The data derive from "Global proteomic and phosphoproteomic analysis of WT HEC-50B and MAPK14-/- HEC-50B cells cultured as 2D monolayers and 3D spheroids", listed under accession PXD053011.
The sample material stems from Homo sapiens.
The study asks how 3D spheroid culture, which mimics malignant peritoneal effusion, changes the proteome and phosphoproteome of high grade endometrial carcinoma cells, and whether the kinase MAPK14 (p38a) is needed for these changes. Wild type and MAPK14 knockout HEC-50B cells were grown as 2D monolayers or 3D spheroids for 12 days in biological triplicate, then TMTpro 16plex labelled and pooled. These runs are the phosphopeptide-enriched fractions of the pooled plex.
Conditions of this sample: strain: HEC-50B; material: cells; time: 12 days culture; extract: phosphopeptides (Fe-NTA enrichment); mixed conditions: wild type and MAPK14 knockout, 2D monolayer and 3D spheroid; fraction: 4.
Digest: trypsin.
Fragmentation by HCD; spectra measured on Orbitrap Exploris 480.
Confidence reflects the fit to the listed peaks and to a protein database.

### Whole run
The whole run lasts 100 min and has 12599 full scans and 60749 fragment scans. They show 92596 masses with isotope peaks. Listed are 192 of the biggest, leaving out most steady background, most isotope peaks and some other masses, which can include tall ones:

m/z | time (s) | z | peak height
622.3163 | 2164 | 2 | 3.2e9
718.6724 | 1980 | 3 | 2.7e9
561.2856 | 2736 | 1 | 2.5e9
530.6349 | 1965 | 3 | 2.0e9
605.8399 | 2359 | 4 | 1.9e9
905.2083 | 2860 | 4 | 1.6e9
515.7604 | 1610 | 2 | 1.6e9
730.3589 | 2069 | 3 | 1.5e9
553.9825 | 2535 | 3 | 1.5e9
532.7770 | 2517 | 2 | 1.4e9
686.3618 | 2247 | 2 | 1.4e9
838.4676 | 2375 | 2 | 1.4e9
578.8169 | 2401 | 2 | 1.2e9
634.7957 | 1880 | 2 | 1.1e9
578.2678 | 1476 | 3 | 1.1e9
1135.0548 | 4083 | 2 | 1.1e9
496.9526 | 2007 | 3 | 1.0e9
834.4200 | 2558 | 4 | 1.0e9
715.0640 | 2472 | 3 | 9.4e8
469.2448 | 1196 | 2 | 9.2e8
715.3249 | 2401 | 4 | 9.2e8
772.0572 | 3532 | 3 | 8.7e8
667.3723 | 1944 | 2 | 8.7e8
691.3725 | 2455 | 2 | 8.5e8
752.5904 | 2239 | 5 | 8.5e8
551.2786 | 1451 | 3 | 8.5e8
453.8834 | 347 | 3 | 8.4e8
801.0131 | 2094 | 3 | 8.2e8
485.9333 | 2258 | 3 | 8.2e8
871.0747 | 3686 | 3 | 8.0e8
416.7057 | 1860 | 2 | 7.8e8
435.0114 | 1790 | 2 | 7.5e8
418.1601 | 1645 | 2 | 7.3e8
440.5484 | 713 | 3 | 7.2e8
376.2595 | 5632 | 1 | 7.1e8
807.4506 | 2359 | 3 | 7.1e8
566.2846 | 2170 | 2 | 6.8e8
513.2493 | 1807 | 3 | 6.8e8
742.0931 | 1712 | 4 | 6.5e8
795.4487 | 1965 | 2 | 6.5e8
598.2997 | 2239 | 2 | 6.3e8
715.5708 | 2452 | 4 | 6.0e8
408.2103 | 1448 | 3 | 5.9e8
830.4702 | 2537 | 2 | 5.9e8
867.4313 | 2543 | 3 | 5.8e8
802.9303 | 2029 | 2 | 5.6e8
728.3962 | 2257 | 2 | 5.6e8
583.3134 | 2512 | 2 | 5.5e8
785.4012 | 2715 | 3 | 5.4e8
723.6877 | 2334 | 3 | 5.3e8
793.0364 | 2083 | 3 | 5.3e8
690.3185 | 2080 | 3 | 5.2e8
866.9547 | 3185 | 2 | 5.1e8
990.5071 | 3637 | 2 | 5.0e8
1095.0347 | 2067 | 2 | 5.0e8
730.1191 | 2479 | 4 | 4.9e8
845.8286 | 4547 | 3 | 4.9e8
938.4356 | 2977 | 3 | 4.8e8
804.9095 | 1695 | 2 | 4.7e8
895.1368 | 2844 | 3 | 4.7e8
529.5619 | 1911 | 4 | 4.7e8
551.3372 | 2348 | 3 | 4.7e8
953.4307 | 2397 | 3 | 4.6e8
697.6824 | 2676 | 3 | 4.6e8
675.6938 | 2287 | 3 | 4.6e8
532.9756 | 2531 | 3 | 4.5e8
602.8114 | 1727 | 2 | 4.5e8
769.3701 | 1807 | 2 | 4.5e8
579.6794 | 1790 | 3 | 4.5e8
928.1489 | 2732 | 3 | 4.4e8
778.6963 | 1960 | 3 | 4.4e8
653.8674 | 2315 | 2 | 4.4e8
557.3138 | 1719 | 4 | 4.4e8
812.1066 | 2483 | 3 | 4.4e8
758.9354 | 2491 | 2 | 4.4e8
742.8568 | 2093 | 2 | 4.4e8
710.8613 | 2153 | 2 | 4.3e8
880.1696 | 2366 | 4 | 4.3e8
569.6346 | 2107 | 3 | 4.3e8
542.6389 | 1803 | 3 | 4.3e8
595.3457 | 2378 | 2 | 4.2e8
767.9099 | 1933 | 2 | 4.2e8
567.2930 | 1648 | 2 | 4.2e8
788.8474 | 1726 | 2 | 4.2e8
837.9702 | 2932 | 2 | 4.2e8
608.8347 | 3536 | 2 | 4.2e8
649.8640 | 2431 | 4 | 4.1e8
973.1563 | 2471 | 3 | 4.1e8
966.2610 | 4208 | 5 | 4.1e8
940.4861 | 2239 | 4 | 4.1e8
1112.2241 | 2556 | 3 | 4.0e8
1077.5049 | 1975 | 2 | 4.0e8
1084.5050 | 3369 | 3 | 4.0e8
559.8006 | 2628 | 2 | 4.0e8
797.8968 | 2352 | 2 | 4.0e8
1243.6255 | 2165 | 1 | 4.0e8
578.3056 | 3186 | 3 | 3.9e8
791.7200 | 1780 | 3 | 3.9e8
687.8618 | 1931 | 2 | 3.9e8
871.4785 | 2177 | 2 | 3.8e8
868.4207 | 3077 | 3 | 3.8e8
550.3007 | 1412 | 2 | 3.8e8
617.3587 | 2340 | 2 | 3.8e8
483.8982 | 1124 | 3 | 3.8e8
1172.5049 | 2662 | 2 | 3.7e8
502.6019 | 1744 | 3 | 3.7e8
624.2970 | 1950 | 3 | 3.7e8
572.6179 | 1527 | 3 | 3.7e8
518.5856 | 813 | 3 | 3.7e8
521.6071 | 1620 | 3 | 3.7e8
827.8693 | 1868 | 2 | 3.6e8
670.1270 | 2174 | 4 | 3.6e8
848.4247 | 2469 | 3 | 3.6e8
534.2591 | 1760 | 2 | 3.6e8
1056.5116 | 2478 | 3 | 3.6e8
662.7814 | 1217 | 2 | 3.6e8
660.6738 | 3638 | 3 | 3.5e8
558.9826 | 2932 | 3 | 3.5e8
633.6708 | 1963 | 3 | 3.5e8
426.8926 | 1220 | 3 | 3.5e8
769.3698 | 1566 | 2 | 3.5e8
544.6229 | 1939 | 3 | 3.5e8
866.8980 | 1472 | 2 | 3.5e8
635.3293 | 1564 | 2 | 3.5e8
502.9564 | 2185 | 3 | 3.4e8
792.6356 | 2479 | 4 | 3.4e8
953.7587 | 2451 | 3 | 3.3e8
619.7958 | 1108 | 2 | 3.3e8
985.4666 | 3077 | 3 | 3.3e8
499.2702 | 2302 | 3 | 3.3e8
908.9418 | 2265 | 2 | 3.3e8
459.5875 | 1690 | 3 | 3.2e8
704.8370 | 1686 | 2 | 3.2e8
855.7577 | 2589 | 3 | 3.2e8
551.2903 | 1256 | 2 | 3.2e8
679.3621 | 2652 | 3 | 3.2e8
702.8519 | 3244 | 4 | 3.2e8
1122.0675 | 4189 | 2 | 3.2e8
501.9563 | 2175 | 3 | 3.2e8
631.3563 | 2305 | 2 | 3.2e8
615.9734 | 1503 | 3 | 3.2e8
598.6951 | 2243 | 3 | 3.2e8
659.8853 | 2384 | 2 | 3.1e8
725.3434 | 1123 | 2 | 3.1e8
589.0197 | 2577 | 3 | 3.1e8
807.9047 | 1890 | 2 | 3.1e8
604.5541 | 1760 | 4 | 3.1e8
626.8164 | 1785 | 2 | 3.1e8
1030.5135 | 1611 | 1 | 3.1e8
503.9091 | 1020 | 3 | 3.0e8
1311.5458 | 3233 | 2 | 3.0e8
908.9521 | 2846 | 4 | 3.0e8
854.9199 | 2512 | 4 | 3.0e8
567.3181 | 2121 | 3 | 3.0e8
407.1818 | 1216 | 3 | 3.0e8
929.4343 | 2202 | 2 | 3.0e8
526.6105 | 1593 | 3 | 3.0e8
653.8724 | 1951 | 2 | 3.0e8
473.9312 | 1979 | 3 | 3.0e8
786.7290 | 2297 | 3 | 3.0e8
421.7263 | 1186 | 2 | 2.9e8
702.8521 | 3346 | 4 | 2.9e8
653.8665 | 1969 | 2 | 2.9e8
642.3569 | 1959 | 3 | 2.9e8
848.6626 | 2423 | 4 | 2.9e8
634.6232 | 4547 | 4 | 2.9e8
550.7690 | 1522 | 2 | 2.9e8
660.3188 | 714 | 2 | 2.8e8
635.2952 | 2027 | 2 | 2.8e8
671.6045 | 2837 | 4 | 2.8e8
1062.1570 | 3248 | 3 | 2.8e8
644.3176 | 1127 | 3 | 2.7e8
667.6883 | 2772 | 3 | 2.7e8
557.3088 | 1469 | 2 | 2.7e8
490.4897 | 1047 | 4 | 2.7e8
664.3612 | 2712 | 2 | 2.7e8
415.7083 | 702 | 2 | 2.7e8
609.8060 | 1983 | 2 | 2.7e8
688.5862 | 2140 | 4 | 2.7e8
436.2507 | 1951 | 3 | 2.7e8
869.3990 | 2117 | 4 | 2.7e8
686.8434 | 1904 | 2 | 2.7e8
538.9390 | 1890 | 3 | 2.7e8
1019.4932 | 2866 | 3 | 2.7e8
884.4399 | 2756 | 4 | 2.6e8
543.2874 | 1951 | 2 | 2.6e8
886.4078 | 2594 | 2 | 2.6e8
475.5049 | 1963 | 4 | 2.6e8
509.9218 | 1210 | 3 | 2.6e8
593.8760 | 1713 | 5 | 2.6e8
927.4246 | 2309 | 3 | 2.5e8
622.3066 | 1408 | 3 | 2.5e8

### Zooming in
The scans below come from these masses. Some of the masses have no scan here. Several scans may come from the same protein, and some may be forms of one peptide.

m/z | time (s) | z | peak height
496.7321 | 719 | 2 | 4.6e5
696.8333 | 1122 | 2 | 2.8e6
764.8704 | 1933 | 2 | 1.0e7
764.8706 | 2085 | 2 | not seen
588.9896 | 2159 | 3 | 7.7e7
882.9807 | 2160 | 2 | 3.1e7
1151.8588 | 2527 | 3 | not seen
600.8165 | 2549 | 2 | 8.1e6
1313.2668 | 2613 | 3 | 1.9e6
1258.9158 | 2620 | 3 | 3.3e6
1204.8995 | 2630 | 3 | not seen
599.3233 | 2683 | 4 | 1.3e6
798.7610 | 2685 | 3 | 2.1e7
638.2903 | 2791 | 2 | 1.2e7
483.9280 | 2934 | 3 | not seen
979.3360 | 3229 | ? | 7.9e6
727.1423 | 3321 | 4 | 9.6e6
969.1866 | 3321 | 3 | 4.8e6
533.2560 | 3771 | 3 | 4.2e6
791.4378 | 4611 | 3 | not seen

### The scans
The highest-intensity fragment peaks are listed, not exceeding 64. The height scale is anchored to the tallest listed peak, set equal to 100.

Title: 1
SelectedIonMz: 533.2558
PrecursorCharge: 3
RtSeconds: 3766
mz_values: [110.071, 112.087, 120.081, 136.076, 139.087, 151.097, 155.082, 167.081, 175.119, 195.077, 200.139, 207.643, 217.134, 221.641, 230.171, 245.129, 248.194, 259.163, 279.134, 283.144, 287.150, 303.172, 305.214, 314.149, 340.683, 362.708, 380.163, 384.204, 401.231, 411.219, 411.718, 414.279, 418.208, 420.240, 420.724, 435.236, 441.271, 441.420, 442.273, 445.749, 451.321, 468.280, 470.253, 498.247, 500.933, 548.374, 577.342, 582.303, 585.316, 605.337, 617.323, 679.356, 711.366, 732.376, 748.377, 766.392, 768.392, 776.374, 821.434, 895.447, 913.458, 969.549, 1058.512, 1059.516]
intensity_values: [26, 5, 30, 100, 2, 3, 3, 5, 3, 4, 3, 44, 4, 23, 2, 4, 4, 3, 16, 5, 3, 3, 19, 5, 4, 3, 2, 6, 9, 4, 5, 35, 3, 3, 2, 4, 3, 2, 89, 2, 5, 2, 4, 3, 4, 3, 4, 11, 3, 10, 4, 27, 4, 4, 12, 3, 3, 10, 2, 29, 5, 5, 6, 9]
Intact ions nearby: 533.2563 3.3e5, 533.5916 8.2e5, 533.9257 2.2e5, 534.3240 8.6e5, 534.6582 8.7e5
Leading candidate: (+304.21)-HYFS(+79.97)PFRPY (99%)
Source protein: Serine/arginine-rich splicing factor 9 (SRSF9, Q13242)
Marked peaks: 110.071 (H immonium); 112.087 (R-NH3 immonium); 120.081 (F immonium); 136.076 (Y immonium); 217.134 (int(PF-CO)); 221.641 (b1++); 245.129 (int(PF)); 279.134 (y2); 283.144 (y4-NH3++); 303.172 (b2++); 305.214 (intact tag); 401.231 (int(PFR)); 411.219 (b4-H3PO4++); 414.279 (a1); 418.208 (y3-NH3); 435.236 (y3); 442.273 (b1); 577.342 (a2); 582.303 (y4); 605.337 (b2); 679.356 (y5); 748.377 (y6-H3PO4); 821.434 (b4-H3PO4); 895.447 (y7-H3PO4); 1058.512 (y8-H3PO4)

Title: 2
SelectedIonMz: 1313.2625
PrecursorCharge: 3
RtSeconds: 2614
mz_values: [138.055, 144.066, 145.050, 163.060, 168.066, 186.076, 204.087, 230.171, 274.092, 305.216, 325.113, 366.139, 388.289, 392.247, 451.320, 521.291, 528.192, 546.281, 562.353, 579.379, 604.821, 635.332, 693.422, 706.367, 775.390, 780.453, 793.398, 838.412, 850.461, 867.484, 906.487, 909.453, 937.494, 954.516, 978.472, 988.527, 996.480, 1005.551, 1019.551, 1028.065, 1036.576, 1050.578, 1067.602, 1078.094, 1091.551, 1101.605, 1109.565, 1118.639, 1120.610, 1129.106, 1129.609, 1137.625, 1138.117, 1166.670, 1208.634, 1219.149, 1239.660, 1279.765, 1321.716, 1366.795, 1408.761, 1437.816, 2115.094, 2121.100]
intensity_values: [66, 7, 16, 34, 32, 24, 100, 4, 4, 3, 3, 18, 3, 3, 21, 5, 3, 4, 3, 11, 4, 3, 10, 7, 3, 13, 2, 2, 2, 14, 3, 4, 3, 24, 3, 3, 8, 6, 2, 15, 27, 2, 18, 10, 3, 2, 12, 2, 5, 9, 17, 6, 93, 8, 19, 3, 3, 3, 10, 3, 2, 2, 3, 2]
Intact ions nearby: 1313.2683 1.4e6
Leading candidate: (+304.21)-SEN(+1864.63)ASLVLSSSNQK(+304.21) via the M+1 peak (90%)
Source protein: Integrin alpha-1 (ITGA1, P56199)
Marked peaks: 138.055 (ox HexNAc fragment); 144.066 (ox HexNAc fragment); 168.066 (ox HexNAc-2H2O); 186.076 (ox HexNAc-H2O); 204.087 (ox HexNAc); 305.216 (intact tag); 366.139 (ox HexHexNAc); 392.247 (b1); 451.320 (y1); 521.291 (b2); 528.192 (ox Hex2HexNAc); 562.353 (y2-NH3); 579.379 (y2); 635.332 (b3); 693.422 (y3); 706.367 (b4); 775.390 (b5-H2O); 780.453 (y4); 793.398 (b5); 850.461 (y5-NH3); 867.484 (y5); 906.487 (b6); 937.494 (y6-NH3); 954.516 (y6); 988.527 (b7-NH3); 1005.551 (b7); 1036.576 (Y0++); 1050.578 (y7-NH3); 1067.602 (y7); 1101.605 (b8-NH3); 1118.639 (b8); 1138.117 (Y1++); 1166.670 (y8); 1239.660 (Y2++); 1279.765 (y9); 1366.795 (y10); 1437.816 (y11)

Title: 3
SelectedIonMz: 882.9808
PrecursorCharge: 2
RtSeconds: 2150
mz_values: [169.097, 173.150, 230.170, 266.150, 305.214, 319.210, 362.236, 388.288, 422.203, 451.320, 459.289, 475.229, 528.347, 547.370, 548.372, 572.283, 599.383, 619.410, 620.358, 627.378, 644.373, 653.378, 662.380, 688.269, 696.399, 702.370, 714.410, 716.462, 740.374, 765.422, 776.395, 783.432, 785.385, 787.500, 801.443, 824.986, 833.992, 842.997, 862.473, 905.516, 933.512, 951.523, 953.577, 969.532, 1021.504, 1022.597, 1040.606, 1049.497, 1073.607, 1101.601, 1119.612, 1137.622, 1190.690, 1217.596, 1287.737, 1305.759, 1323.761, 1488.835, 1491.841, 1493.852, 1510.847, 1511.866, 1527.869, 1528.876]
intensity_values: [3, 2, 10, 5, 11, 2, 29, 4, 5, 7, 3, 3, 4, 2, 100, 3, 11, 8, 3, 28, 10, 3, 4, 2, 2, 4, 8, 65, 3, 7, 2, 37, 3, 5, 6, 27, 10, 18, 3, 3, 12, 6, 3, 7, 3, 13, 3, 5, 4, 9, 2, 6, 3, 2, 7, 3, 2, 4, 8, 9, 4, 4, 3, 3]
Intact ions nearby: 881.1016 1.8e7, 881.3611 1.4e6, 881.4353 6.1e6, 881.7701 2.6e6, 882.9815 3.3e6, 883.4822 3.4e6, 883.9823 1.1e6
Leading candidate: (+304.21)-GPPASS(+79.97)PAPAPK(+304.21) (99%)
Source protein: Zyxin (ZYX, Q15942)
Marked peaks: 169.097 (int(PA)); 266.150 (int(PPA)); 305.214 (intact tag); 362.236 (b1); 451.320 (y1); 459.289 (b2); 528.347 (a3); 548.372 (y2); 599.383 (a4); 619.410 (y3); 627.378 (b4); 653.378 (y11-H3PO4++); 696.399 (b5-H2O); 702.370 (y11++); 714.410 (b5); 716.462 (y4); 783.432 (b6-H3PO4); 787.500 (y5); 833.992 (precursor-H3PO4++); 951.523 (b8-H3PO4); 953.577 (y7-H3PO4); 1021.504 (a8); 1040.606 (y8-H3PO4); 1049.497 (b8); 1119.612 (b10-H3PO4); 1217.596 (b10); 1305.759 (y11-H3PO4)

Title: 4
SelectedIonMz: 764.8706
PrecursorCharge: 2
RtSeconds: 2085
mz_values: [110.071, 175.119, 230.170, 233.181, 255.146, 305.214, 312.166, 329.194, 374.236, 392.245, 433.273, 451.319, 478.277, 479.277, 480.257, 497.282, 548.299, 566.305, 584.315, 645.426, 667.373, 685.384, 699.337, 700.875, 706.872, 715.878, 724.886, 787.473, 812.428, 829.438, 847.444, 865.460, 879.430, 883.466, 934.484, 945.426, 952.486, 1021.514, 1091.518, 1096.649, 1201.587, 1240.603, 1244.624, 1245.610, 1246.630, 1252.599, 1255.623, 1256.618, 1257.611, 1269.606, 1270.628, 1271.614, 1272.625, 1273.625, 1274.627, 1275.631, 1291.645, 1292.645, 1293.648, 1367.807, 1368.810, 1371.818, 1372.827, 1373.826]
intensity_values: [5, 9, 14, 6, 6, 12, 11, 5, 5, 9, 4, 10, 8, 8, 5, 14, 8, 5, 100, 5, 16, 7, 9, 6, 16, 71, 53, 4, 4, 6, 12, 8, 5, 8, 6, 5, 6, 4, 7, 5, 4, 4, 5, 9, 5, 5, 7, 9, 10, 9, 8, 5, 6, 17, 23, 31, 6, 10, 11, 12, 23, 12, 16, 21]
Leading candidate: (+304.21)-SSS(+79.97)ALDSPAGPR (98%)
Source protein: Centrosomal protein of 131 kDa (CEP131, Q9UPN4)
Marked peaks: 175.119 (y1); 255.146 (y2-NH3); 305.214 (intact tag); 312.166 (y3-NH3); 329.194 (y3); 392.245 (b1); 479.277 (b2); 480.257 (y5-NH3); 497.282 (y5); 548.299 (b3-H3PO4); 566.305 (y6-H2O); 584.315 (y6); 699.337 (y7); 715.878 (precursor-H3PO4++); 812.428 (y8); 847.444 (b6-H3PO4); 865.460 (y9-H2O); 883.466 (y9); 934.484 (b7-H3PO4); 945.426 (b6); 952.486 (y10-H3PO4)

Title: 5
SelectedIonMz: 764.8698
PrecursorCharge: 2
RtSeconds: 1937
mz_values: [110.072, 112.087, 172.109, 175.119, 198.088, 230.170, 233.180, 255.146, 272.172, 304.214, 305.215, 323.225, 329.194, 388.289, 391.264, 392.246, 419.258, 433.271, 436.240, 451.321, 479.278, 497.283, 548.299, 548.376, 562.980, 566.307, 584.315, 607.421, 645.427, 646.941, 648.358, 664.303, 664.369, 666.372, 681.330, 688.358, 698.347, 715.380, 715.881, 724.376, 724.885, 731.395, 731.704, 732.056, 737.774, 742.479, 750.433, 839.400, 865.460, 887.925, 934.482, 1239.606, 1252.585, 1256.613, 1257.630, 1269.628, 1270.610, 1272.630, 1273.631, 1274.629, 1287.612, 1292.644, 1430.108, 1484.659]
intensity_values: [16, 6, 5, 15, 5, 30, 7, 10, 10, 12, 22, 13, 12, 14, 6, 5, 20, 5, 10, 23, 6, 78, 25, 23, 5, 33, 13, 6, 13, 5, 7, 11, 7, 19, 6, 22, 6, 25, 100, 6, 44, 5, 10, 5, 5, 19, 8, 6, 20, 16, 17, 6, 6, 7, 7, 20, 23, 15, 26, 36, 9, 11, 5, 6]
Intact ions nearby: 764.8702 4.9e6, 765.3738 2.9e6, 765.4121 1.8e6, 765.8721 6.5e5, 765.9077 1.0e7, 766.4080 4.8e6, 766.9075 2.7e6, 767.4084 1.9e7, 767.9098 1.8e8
The same precursor as scan 4, but 2 min earlier. A modification may sit on another residue here, which would move the fragments between the two sites. Shared peaks include scan 4's b1, b2, y1, y3 and y5.
Leading candidate: (+304.21)-SSSALDS(+79.97)PAGPR (99%)
Source protein: Centrosomal protein of 131 kDa (CEP131, Q9UPN4)
Marked peaks: 112.087 (R-NH3 immonium); 175.119 (y1); 255.146 (y2-NH3); 272.172 (y2); 305.215 (intact tag); 329.194 (y3); 392.246 (b1); 479.278 (b2); 497.283 (y5); 548.299 (b3-H2O); 566.307 (b3); 681.330 (y7-H3PO4); 715.881 (precursor-H3PO4++); 750.433 (b5); 865.460 (b6); 934.482 (b7-H3PO4)

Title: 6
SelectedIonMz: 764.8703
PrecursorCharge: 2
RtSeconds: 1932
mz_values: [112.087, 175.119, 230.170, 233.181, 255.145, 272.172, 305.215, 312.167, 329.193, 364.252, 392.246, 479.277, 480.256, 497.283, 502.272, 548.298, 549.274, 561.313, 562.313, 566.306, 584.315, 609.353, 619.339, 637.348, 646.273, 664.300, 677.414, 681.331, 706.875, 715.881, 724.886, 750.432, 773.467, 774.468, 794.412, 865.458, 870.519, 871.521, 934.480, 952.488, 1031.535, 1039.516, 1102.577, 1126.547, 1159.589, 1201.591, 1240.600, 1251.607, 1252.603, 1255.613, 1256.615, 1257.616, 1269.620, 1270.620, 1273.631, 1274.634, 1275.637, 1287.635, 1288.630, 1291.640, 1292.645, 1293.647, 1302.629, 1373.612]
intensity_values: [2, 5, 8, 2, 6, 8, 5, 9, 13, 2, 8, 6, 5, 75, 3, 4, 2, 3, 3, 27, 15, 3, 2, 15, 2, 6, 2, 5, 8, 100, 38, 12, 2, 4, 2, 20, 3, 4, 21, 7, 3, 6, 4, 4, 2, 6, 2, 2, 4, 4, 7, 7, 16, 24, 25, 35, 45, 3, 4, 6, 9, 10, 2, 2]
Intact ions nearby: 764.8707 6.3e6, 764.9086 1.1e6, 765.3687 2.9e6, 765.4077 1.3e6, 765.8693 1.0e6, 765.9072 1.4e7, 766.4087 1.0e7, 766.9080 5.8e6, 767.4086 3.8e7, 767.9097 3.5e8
The same precursor as scan 4, but 3 min earlier. A modification may sit on another residue here, which would move the fragments between the two sites. Recurring here: that scan's b1, b2, y1, y3 and y5.
Leading candidate: (+304.21)-SSSALDS(+79.97)PAGPR (99%)
Source protein: Centrosomal protein of 131 kDa (CEP131, Q9UPN4)
Marked peaks: 112.087 (R-NH3 immonium); 175.119 (y1); 255.145 (y2-NH3); 272.172 (y2); 305.215 (intact tag); 312.167 (y3-NH3); 329.193 (y3); 364.252 (a1); 392.246 (b1); 479.277 (b2); 480.256 (y5-NH3); 497.283 (y5); 548.298 (b3-H2O); 566.306 (b3); 609.353 (a4); 619.339 (b4-H2O); 637.348 (b4); 646.273 (y6-H2O); 681.331 (y7-H3PO4); 715.881 (precursor-H3PO4++); 750.432 (b5); 794.412 (y8-H3PO4); 865.458 (b6); 934.480 (b7-H3PO4); 952.488 (y10-H3PO4); 1031.535 (b8-H3PO4); 1039.516 (y11-H3PO4); 1102.577 (b9-H3PO4); 1159.589 (b10-H3PO4)

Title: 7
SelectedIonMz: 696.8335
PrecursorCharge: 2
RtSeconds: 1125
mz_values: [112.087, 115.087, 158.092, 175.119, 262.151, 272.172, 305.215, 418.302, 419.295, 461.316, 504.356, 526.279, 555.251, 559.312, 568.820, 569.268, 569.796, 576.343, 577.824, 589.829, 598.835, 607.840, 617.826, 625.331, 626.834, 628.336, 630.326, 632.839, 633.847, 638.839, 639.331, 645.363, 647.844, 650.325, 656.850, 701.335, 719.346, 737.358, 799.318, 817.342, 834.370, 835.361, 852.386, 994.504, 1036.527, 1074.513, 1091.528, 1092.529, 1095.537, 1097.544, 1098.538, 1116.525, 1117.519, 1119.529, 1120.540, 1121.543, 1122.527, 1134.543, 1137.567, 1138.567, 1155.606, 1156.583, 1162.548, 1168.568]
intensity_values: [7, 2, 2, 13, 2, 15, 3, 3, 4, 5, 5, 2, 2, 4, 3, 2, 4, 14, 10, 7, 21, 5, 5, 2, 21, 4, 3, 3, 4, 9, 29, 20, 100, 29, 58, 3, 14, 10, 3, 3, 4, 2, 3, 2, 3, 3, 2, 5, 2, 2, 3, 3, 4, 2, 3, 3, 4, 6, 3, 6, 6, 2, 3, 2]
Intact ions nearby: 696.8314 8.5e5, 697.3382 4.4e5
Leading candidate: (+304.21)-RDS(+79.97)PYQSR (99%)
Source protein: Serine/arginine-rich splicing factor 9 (SRSF9, Q13242)
Marked peaks: 112.087 (R-NH3 immonium); 158.092 (y1-NH3); 175.119 (y1); 262.151 (y2); 305.215 (intact tag); 461.316 (b1); 559.312 (b2-NH3); 576.343 (b2); 645.363 (b3-H3PO4); 647.844 (precursor-H3PO4++); 650.325 (y5); 719.346 (y6-H3PO4); 799.318 (y6-H2O); 834.370 (y7-H3PO4)

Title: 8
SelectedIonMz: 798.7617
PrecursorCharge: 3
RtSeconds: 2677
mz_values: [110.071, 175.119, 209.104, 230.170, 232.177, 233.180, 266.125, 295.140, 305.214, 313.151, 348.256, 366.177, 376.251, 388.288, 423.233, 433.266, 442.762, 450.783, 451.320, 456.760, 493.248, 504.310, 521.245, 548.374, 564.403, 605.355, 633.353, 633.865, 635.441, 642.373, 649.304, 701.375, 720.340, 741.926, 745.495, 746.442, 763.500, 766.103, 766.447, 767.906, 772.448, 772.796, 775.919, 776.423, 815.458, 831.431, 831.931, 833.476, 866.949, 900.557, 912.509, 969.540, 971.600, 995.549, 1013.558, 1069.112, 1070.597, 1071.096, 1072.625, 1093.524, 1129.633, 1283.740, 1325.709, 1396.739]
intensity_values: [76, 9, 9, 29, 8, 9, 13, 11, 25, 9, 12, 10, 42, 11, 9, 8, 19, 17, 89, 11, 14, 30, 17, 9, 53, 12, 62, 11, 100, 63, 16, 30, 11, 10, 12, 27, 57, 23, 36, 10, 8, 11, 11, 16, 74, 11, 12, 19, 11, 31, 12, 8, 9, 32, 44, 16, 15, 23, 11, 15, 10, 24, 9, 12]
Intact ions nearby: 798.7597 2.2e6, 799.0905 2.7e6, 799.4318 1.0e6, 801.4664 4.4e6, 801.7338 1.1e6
Leading candidate: (+304.21)-AQELS(+79.97)PTPGGTAHQALK(+304.21) (90%); else (+304.21)-AQELSPT(+79.97)PGGTAHQALK(+304.21) (10%)
Source protein: Centrosomal protein of 131 kDa (CEP131, Q9UPN4)
Marked peaks for the first candidate: 110.071 (H immonium); 209.104 (int(AH)); 266.125 (int(HQ)); 305.214 (intact tag); 313.151 (int(TPGG)); 348.256 (a1); 376.251 (b1); 450.783 (y5++); 451.320 (y1); 504.310 (b2); 521.245 (int(PGGTAH)); 564.403 (y2); 605.355 (a3); 633.353 (b3); 633.865 (y10-NH3++); 635.441 (y3); 642.373 (y10++); 746.442 (b4); 763.500 (y4); 766.103 (precursor-H3PO4+++); 815.458 (b5-H3PO4); 831.431 (b14-H3PO4++); 831.931 (b14-H3PO4++ iso1); 866.949 (b15-H3PO4++); 900.557 (y5); 912.509 (b6-H3PO4); 971.600 (y6); 1013.558 (b7-H3PO4); 1093.524 (b7-H2O); 1283.740 (y10); 1325.709 (b11-H3PO4); 1396.739 (b12-H3PO4)

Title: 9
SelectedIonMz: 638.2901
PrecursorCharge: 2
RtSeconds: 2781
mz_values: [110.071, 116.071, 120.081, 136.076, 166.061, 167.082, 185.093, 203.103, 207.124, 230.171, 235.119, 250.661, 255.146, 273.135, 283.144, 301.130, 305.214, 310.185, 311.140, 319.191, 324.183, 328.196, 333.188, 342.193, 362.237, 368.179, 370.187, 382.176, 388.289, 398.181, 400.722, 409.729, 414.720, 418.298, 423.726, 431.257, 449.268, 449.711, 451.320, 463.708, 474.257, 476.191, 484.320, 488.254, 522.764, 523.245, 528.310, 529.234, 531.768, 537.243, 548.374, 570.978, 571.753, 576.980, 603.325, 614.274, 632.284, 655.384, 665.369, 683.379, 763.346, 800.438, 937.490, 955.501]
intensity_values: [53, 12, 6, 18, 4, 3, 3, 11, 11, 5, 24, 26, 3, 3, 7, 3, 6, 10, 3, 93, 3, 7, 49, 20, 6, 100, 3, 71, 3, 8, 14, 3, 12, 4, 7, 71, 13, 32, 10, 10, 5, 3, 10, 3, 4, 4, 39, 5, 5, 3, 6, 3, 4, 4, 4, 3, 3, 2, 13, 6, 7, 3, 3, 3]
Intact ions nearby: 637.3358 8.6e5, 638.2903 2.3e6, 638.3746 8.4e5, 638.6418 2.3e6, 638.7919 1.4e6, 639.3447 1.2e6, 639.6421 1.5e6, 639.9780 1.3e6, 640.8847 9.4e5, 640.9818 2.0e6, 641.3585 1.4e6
Leading candidate: (+304.21)-GS(+79.97)PHYFSP (99%)
Source protein: Serine/arginine-rich splicing factor 9 (SRSF9, Q13242)
Marked peaks: 110.071 (H immonium); 116.071 (y1); 120.081 (F immonium); 136.076 (Y immonium); 185.093 (y2-H2O); 203.103 (y2); 207.124 (int(PH-CO)); 235.119 (int(PH)); 273.135 (int(HY-CO)); 283.144 (int(YF-CO)); 301.130 (int(HY)); 305.214 (intact tag); 311.140 (int(YF)); 333.188 (b4-H3PO4++); 362.237 (b1); 382.176 (b4++); 398.181 (int(PHY)); 414.720 (b5-H3PO4++); 431.257 (b2-H3PO4); 463.708 (b5++); 488.254 (b6-H3PO4++); 528.310 (b3-H3PO4); 529.234 (b2); 531.768 (b7-H3PO4++); 537.243 (b6++); 571.753 (b7-H2O++); 632.284 (y5-H2O); 665.369 (b4-H3PO4); 763.346 (b4)

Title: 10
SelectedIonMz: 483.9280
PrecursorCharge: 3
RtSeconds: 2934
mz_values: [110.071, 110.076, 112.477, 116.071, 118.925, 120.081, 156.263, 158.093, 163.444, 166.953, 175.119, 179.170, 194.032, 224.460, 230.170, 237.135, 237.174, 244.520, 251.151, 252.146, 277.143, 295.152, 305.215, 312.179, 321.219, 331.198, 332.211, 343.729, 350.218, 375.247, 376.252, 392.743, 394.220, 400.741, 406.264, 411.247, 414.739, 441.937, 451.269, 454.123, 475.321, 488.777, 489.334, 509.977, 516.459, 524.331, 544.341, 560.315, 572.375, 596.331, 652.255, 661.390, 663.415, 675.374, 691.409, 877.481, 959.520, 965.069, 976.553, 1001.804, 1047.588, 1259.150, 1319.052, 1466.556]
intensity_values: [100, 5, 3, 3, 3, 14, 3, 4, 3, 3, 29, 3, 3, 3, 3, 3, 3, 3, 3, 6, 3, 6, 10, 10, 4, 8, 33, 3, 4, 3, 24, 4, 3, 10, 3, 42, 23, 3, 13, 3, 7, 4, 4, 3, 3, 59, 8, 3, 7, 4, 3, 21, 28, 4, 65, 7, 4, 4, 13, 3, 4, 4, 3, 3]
Leading candidate: (+304.21)-AVS(+79.97)FHLVHR (99%)
Source protein: Protein LTV1 homolog (LTV1, Q96GA3)
Marked peaks: 110.071 (H immonium); 120.081 (F immonium); 158.093 (y1-NH3); 175.119 (y1); 237.135 (int(VH)); 251.151 (int(HL)); 295.152 (y2-NH3); 305.215 (intact tag); 312.179 (y2); 331.198 (y5++); 350.218 (int(HLV)); 376.252 (b1); 394.220 (y3-NH3); 411.247 (y3); 414.739 (b5-H3PO4++); 451.269 (precursor-H3PO4+++); 475.321 (b2); 488.777 (y8-H3PO4++); 524.331 (y4); 544.341 (b3-H3PO4); 661.390 (y5); 691.409 (b4-H3PO4); 877.481 (y7-H3PO4); 976.553 (y8-H3PO4)

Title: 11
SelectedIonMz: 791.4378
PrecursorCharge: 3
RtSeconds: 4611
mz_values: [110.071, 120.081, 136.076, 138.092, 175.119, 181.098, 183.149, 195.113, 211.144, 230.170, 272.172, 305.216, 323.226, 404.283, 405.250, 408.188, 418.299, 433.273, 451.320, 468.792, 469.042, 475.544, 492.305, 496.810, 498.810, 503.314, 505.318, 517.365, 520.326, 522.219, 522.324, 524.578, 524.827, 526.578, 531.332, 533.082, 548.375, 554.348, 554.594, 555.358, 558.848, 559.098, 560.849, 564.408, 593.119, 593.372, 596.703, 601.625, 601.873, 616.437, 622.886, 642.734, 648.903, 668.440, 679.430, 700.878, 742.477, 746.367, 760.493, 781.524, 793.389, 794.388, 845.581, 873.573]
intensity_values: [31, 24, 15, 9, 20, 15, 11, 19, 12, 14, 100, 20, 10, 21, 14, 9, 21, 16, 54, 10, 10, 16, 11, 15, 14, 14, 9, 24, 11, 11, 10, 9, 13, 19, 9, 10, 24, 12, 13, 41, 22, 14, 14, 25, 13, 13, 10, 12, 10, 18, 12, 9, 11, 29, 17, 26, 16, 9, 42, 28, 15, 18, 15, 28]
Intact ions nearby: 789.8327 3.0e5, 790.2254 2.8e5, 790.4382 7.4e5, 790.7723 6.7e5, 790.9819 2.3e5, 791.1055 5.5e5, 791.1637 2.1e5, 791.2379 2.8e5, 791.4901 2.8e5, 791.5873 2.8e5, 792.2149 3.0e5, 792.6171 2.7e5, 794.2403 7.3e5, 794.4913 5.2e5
Leading candidate: (+304.21)-VLVSGLPPSGS(+79.97)WQDLK(+304.21) via the M+1 peak (50%); else (+304.21)-VLVSGLPPS(+79.97)GSWQDLK(+304.21) via the M+1 peak (40%)
Source protein: Serine/arginine-rich splicing factor 9 (SRSF9, Q13242)
Marked peaks for the first candidate: 305.216 (intact tag); 404.283 (b1); 451.320 (y1); 517.365 (b2); 564.408 (y2); 616.437 (b3); 679.430 (y3); 700.878 (y10-H3PO4++); 742.477 (b5-H2O); 760.493 (b5); 845.581 (a6); 873.573 (b6)

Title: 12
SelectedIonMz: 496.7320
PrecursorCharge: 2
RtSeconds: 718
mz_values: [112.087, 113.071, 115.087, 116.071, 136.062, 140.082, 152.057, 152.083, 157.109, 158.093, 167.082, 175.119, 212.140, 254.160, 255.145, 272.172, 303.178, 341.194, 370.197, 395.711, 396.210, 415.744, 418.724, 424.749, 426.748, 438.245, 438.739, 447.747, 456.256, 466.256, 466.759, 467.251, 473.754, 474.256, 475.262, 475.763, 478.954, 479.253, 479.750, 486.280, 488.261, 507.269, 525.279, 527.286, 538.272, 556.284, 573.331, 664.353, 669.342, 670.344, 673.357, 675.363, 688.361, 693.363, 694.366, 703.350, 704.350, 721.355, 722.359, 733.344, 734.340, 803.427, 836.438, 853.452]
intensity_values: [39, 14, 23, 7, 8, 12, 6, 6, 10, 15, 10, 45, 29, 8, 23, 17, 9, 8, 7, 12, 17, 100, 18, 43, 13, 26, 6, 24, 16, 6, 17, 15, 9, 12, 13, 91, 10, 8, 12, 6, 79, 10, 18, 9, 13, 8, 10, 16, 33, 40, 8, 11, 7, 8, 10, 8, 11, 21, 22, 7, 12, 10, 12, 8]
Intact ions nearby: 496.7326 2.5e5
Leading candidate: no reliable match

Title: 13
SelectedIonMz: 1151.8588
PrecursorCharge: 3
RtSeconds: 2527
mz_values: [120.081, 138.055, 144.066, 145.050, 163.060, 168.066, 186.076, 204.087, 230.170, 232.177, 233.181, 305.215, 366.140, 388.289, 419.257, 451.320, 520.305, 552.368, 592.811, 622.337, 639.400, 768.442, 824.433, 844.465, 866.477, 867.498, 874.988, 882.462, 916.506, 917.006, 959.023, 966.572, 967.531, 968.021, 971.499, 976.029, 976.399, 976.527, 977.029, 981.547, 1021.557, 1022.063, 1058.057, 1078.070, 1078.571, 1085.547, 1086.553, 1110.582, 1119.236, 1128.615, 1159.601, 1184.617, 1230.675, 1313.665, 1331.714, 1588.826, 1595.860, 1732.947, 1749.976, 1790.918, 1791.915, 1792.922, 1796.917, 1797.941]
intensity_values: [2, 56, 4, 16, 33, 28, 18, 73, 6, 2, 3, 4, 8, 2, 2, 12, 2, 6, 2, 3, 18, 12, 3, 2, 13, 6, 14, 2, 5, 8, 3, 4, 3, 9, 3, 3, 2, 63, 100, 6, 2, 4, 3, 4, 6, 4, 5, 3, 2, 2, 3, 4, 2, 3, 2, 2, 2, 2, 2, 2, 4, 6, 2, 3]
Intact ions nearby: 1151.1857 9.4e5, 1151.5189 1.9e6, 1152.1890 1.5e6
Leading candidate: (+304.21)-N(+1702.58)TTFNVESTK(+304.21) via the M+2 peak (90%)
Source protein: Integrin alpha-1 (ITGA1, P56199)
Marked peaks: 120.081 (F immonium); 138.055 (ox HexNAc fragment); 144.066 (ox HexNAc fragment); 168.066 (ox HexNAc-2H2O); 186.076 (ox HexNAc-H2O); 204.087 (ox HexNAc); 305.215 (intact tag); 366.140 (ox HexHexNAc); 419.257 (b1); 451.320 (y1); 520.305 (b2); 552.368 (y2); 639.400 (y3); 768.442 (y4); 874.988 (Y0++); 882.462 (b5); 976.527 (Y1++); 977.029 (Y1++ iso1); 1078.070 (Y2++); 1078.571 (Y2++ iso1); 1110.582 (b7); 1128.615 (y7)

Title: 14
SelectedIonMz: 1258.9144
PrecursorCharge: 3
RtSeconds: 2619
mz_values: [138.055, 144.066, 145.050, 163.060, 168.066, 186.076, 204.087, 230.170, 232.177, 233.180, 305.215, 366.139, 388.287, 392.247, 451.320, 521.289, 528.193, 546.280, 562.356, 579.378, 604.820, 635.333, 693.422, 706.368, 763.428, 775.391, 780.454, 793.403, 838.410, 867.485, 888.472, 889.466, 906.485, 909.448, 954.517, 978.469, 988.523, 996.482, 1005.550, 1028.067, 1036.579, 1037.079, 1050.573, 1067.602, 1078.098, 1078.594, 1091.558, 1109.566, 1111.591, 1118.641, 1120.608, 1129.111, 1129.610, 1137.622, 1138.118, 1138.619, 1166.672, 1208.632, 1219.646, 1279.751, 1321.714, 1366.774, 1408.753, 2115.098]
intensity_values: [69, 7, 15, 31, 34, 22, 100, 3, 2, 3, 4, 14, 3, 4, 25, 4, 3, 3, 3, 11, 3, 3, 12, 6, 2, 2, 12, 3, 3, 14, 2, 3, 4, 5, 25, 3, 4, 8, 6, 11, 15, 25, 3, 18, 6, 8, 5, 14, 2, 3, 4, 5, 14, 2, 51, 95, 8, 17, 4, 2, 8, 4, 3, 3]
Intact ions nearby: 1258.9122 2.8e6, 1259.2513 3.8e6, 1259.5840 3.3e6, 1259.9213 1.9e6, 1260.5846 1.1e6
Leading candidate: (+304.21)-SENASLVLSSSNQK(+304.21) carrying about 1703 Da of N-glycan of unsettled composition (90%)
Source protein: Integrin alpha-1 (ITGA1, P56199)
Marked peaks: 138.055 (ox HexNAc fragment); 144.066 (ox HexNAc fragment); 168.066 (ox HexNAc-2H2O); 186.076 (ox HexNAc-H2O); 204.087 (ox HexNAc); 305.215 (intact tag); 366.139 (ox HexHexNAc); 392.247 (b1); 451.320 (y1); 521.289 (b2); 528.193 (ox Hex2HexNAc); 562.356 (y2-NH3); 579.378 (y2); 635.333 (b3); 693.422 (y3); 706.368 (b4); 763.428 (y4-NH3); 775.391 (b5-H2O); 780.454 (y4); 793.403 (b5); 867.485 (y5); 888.472 (b6-H2O); 889.466 (b6-NH3); 906.485 (b6); 954.517 (y6); 988.523 (b7-NH3); 1005.550 (b7); 1036.579 (Y0++); 1037.079 (Y0++ iso1); 1050.573 (y7-NH3); 1067.602 (y7); 1118.641 (b8); 1138.118 (Y1++); 1138.619 (Y1++ iso1); 1166.672 (y8); 1279.751 (y9); 1366.774 (y10)

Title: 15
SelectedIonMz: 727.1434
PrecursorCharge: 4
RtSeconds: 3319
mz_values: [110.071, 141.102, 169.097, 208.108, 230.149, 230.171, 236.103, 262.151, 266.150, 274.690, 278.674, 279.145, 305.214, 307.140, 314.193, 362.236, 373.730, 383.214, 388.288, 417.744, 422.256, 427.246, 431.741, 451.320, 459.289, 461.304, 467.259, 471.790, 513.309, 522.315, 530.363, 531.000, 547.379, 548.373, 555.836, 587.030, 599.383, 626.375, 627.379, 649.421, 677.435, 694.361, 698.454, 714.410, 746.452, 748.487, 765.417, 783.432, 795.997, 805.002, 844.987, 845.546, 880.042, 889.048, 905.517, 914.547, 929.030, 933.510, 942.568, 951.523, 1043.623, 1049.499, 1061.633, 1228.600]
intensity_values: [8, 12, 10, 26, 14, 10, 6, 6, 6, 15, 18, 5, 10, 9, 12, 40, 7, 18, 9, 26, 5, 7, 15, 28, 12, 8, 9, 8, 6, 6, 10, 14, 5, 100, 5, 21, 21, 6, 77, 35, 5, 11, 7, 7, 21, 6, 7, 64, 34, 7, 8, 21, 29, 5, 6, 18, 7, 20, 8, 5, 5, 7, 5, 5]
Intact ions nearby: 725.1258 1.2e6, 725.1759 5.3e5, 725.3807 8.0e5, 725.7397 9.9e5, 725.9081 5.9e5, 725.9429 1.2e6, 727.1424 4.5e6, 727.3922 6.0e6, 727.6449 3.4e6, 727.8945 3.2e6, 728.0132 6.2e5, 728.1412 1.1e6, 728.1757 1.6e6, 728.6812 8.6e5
Relative to scan 3, this peptide measures about 1140.60 Da heavier. Shared peaks include scan 3's b1, b2, b4, b5, b8, y1 and y2.
Leading candidate: (+304.21)-GPPASS(+79.97)PAPAPK(+304.21)FS(+79.97)PVTPK(+304.21) (98%)
Source protein: Zyxin (ZYX, Q15942)
Marked peaks: 141.102 (int(PA-CO)); 169.097 (int(PA)); 266.150 (int(PPA)); 274.690 (y2++); 305.214 (intact tag); 362.236 (b1); 451.320 (y1); 459.289 (b2); 530.363 (y2-H2O); 548.373 (y2); 599.383 (a4); 627.379 (b4); 649.421 (y3); 677.435 (int(PK(+304.21)F)); 698.454 (int(PAPK(+304.21))); 714.410 (b5); 748.487 (y4); 783.432 (b6-H3PO4); 795.997 (y9-H3PO4++); 844.987 (y9++); 845.546 (y5); 880.042 (y11-H3PO4++); 929.030 (y11++); 951.523 (b8-H3PO4); 1049.499 (b8); 1061.633 (y7-H3PO4)

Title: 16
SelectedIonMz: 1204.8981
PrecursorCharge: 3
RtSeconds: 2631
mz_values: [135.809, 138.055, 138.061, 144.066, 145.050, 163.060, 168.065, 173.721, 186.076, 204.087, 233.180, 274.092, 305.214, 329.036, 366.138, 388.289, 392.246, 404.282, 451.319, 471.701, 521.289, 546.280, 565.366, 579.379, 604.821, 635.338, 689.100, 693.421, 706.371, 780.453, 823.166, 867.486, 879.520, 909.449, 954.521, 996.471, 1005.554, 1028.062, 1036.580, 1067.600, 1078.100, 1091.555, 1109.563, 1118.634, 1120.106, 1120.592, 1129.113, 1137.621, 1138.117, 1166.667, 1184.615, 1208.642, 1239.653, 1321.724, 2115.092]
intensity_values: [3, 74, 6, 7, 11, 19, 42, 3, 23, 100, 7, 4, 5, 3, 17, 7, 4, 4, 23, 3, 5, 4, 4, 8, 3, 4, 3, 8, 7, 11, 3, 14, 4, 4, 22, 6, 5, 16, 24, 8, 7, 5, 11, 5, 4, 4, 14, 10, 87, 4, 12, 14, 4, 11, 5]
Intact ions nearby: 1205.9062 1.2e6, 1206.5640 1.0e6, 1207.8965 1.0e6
Leading candidate: (+304.21)-SEN(+1540.53)ASLVLSSSNQK(+304.21) (90%)
Source protein: Integrin alpha-1 (ITGA1, P56199)
Marked peaks: 138.055 (ox HexNAc fragment); 144.066 (ox HexNAc fragment); 168.065 (ox HexNAc-2H2O); 186.076 (ox HexNAc-H2O); 204.087 (ox HexNAc); 305.214 (intact tag); 366.138 (ox HexHexNAc); 392.246 (b1); 451.319 (y1); 521.289 (b2); 579.379 (y2); 635.338 (b3); 693.421 (y3); 706.371 (b4); 780.453 (y4); 867.486 (y5); 954.521 (y6); 1005.554 (b7); 1036.580 (Y0++); 1067.600 (y7); 1118.634 (b8); 1138.117 (Y1++); 1166.667 (y8); 1239.653 (Y2++)

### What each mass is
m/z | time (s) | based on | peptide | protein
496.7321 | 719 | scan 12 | not assigned | -
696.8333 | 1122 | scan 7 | (+304.21)-RDS(+79.97)PYQSR | SRSF9
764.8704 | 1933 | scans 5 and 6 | (+304.21)-SSSALDS(+79.97)PAGPR | CEP131
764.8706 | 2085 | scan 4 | (+304.21)-SSS(+79.97)ALDSPAGPR | CEP131
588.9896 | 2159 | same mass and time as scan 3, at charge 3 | (+304.21)-GPPASS(+79.97)PAPAPK(+304.21) | ZYX
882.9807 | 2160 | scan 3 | (+304.21)-GPPASS(+79.97)PAPAPK(+304.21) | ZYX
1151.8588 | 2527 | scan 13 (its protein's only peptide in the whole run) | (+304.21)-N(+1702.58)TTFNVESTK(+304.21) via the M+2 peak | ITGA1 (rests on one peptide)
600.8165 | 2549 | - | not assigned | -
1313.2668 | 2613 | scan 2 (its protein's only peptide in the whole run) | (+304.21)-SEN(+1864.63)ASLVLSSSNQK(+304.21) via the M+1 peak | ITGA1 (rests on one peptide)
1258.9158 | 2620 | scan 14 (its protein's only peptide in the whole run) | (+304.21)-SENASLVLSSSNQK(+304.21) plus an N-glycan near 1703 Da; its composition is open | ITGA1 (rests on one peptide)
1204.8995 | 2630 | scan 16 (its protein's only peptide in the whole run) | (+304.21)-SEN(+1540.53)ASLVLSSSNQK(+304.21) | ITGA1 (rests on one peptide)
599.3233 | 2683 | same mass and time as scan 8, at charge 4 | (+304.21)-AQELS(+79.97)PTPGGTAHQALK(+304.21) (site uncertain) | CEP131
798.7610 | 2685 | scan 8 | (+304.21)-AQELS(+79.97)PTPGGTAHQALK(+304.21) (site uncertain) | CEP131
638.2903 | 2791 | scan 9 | (+304.21)-GS(+79.97)PHYFSP | SRSF9
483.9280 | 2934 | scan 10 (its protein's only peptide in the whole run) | (+304.21)-AVS(+79.97)FHLVHR | LTV1 (rests on one peptide)
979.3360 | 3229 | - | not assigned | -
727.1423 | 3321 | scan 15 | (+304.21)-GPPASS(+79.97)PAPAPK(+304.21)FS(+79.97)PVTPK(+304.21) | ZYX
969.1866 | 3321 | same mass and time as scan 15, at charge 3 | (+304.21)-GPPASS(+79.97)PAPAPK(+304.21)FS(+79.97)PVTPK(+304.21) | ZYX
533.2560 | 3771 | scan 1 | (+304.21)-HYFS(+79.97)PFRPY | SRSF9
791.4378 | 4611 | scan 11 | (+304.21)-VLVSGLPPSGS(+79.97)WQDLK(+304.21) via the M+1 peak (site uncertain) | SRSF9

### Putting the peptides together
- Scans 1, 7, 9 and 11: 4 peptides of Serine/arginine-rich splicing factor 9 (SRSF9, Q13242). These scans cover residues 113-128 and 202-221 of its 221 residues.
- Scans 2, 13, 14 and 16: 2 peptides of Integrin alpha-1 (ITGA1, P56199). These scans cover residues 418-427 and 1111-1124 of its 1179 residues.
- Scans 3 and 15: 2 peptides of Zyxin (ZYX, Q15942). These scans cover residues 254-272 of its 572 residues.
- Scans 4, 5, 6 and 8: 2 peptides of Centrosomal protein of 131 kDa (CEP131, Q9UPN4). These scans cover residues 144-155 and 377-393 of its 1083 residues.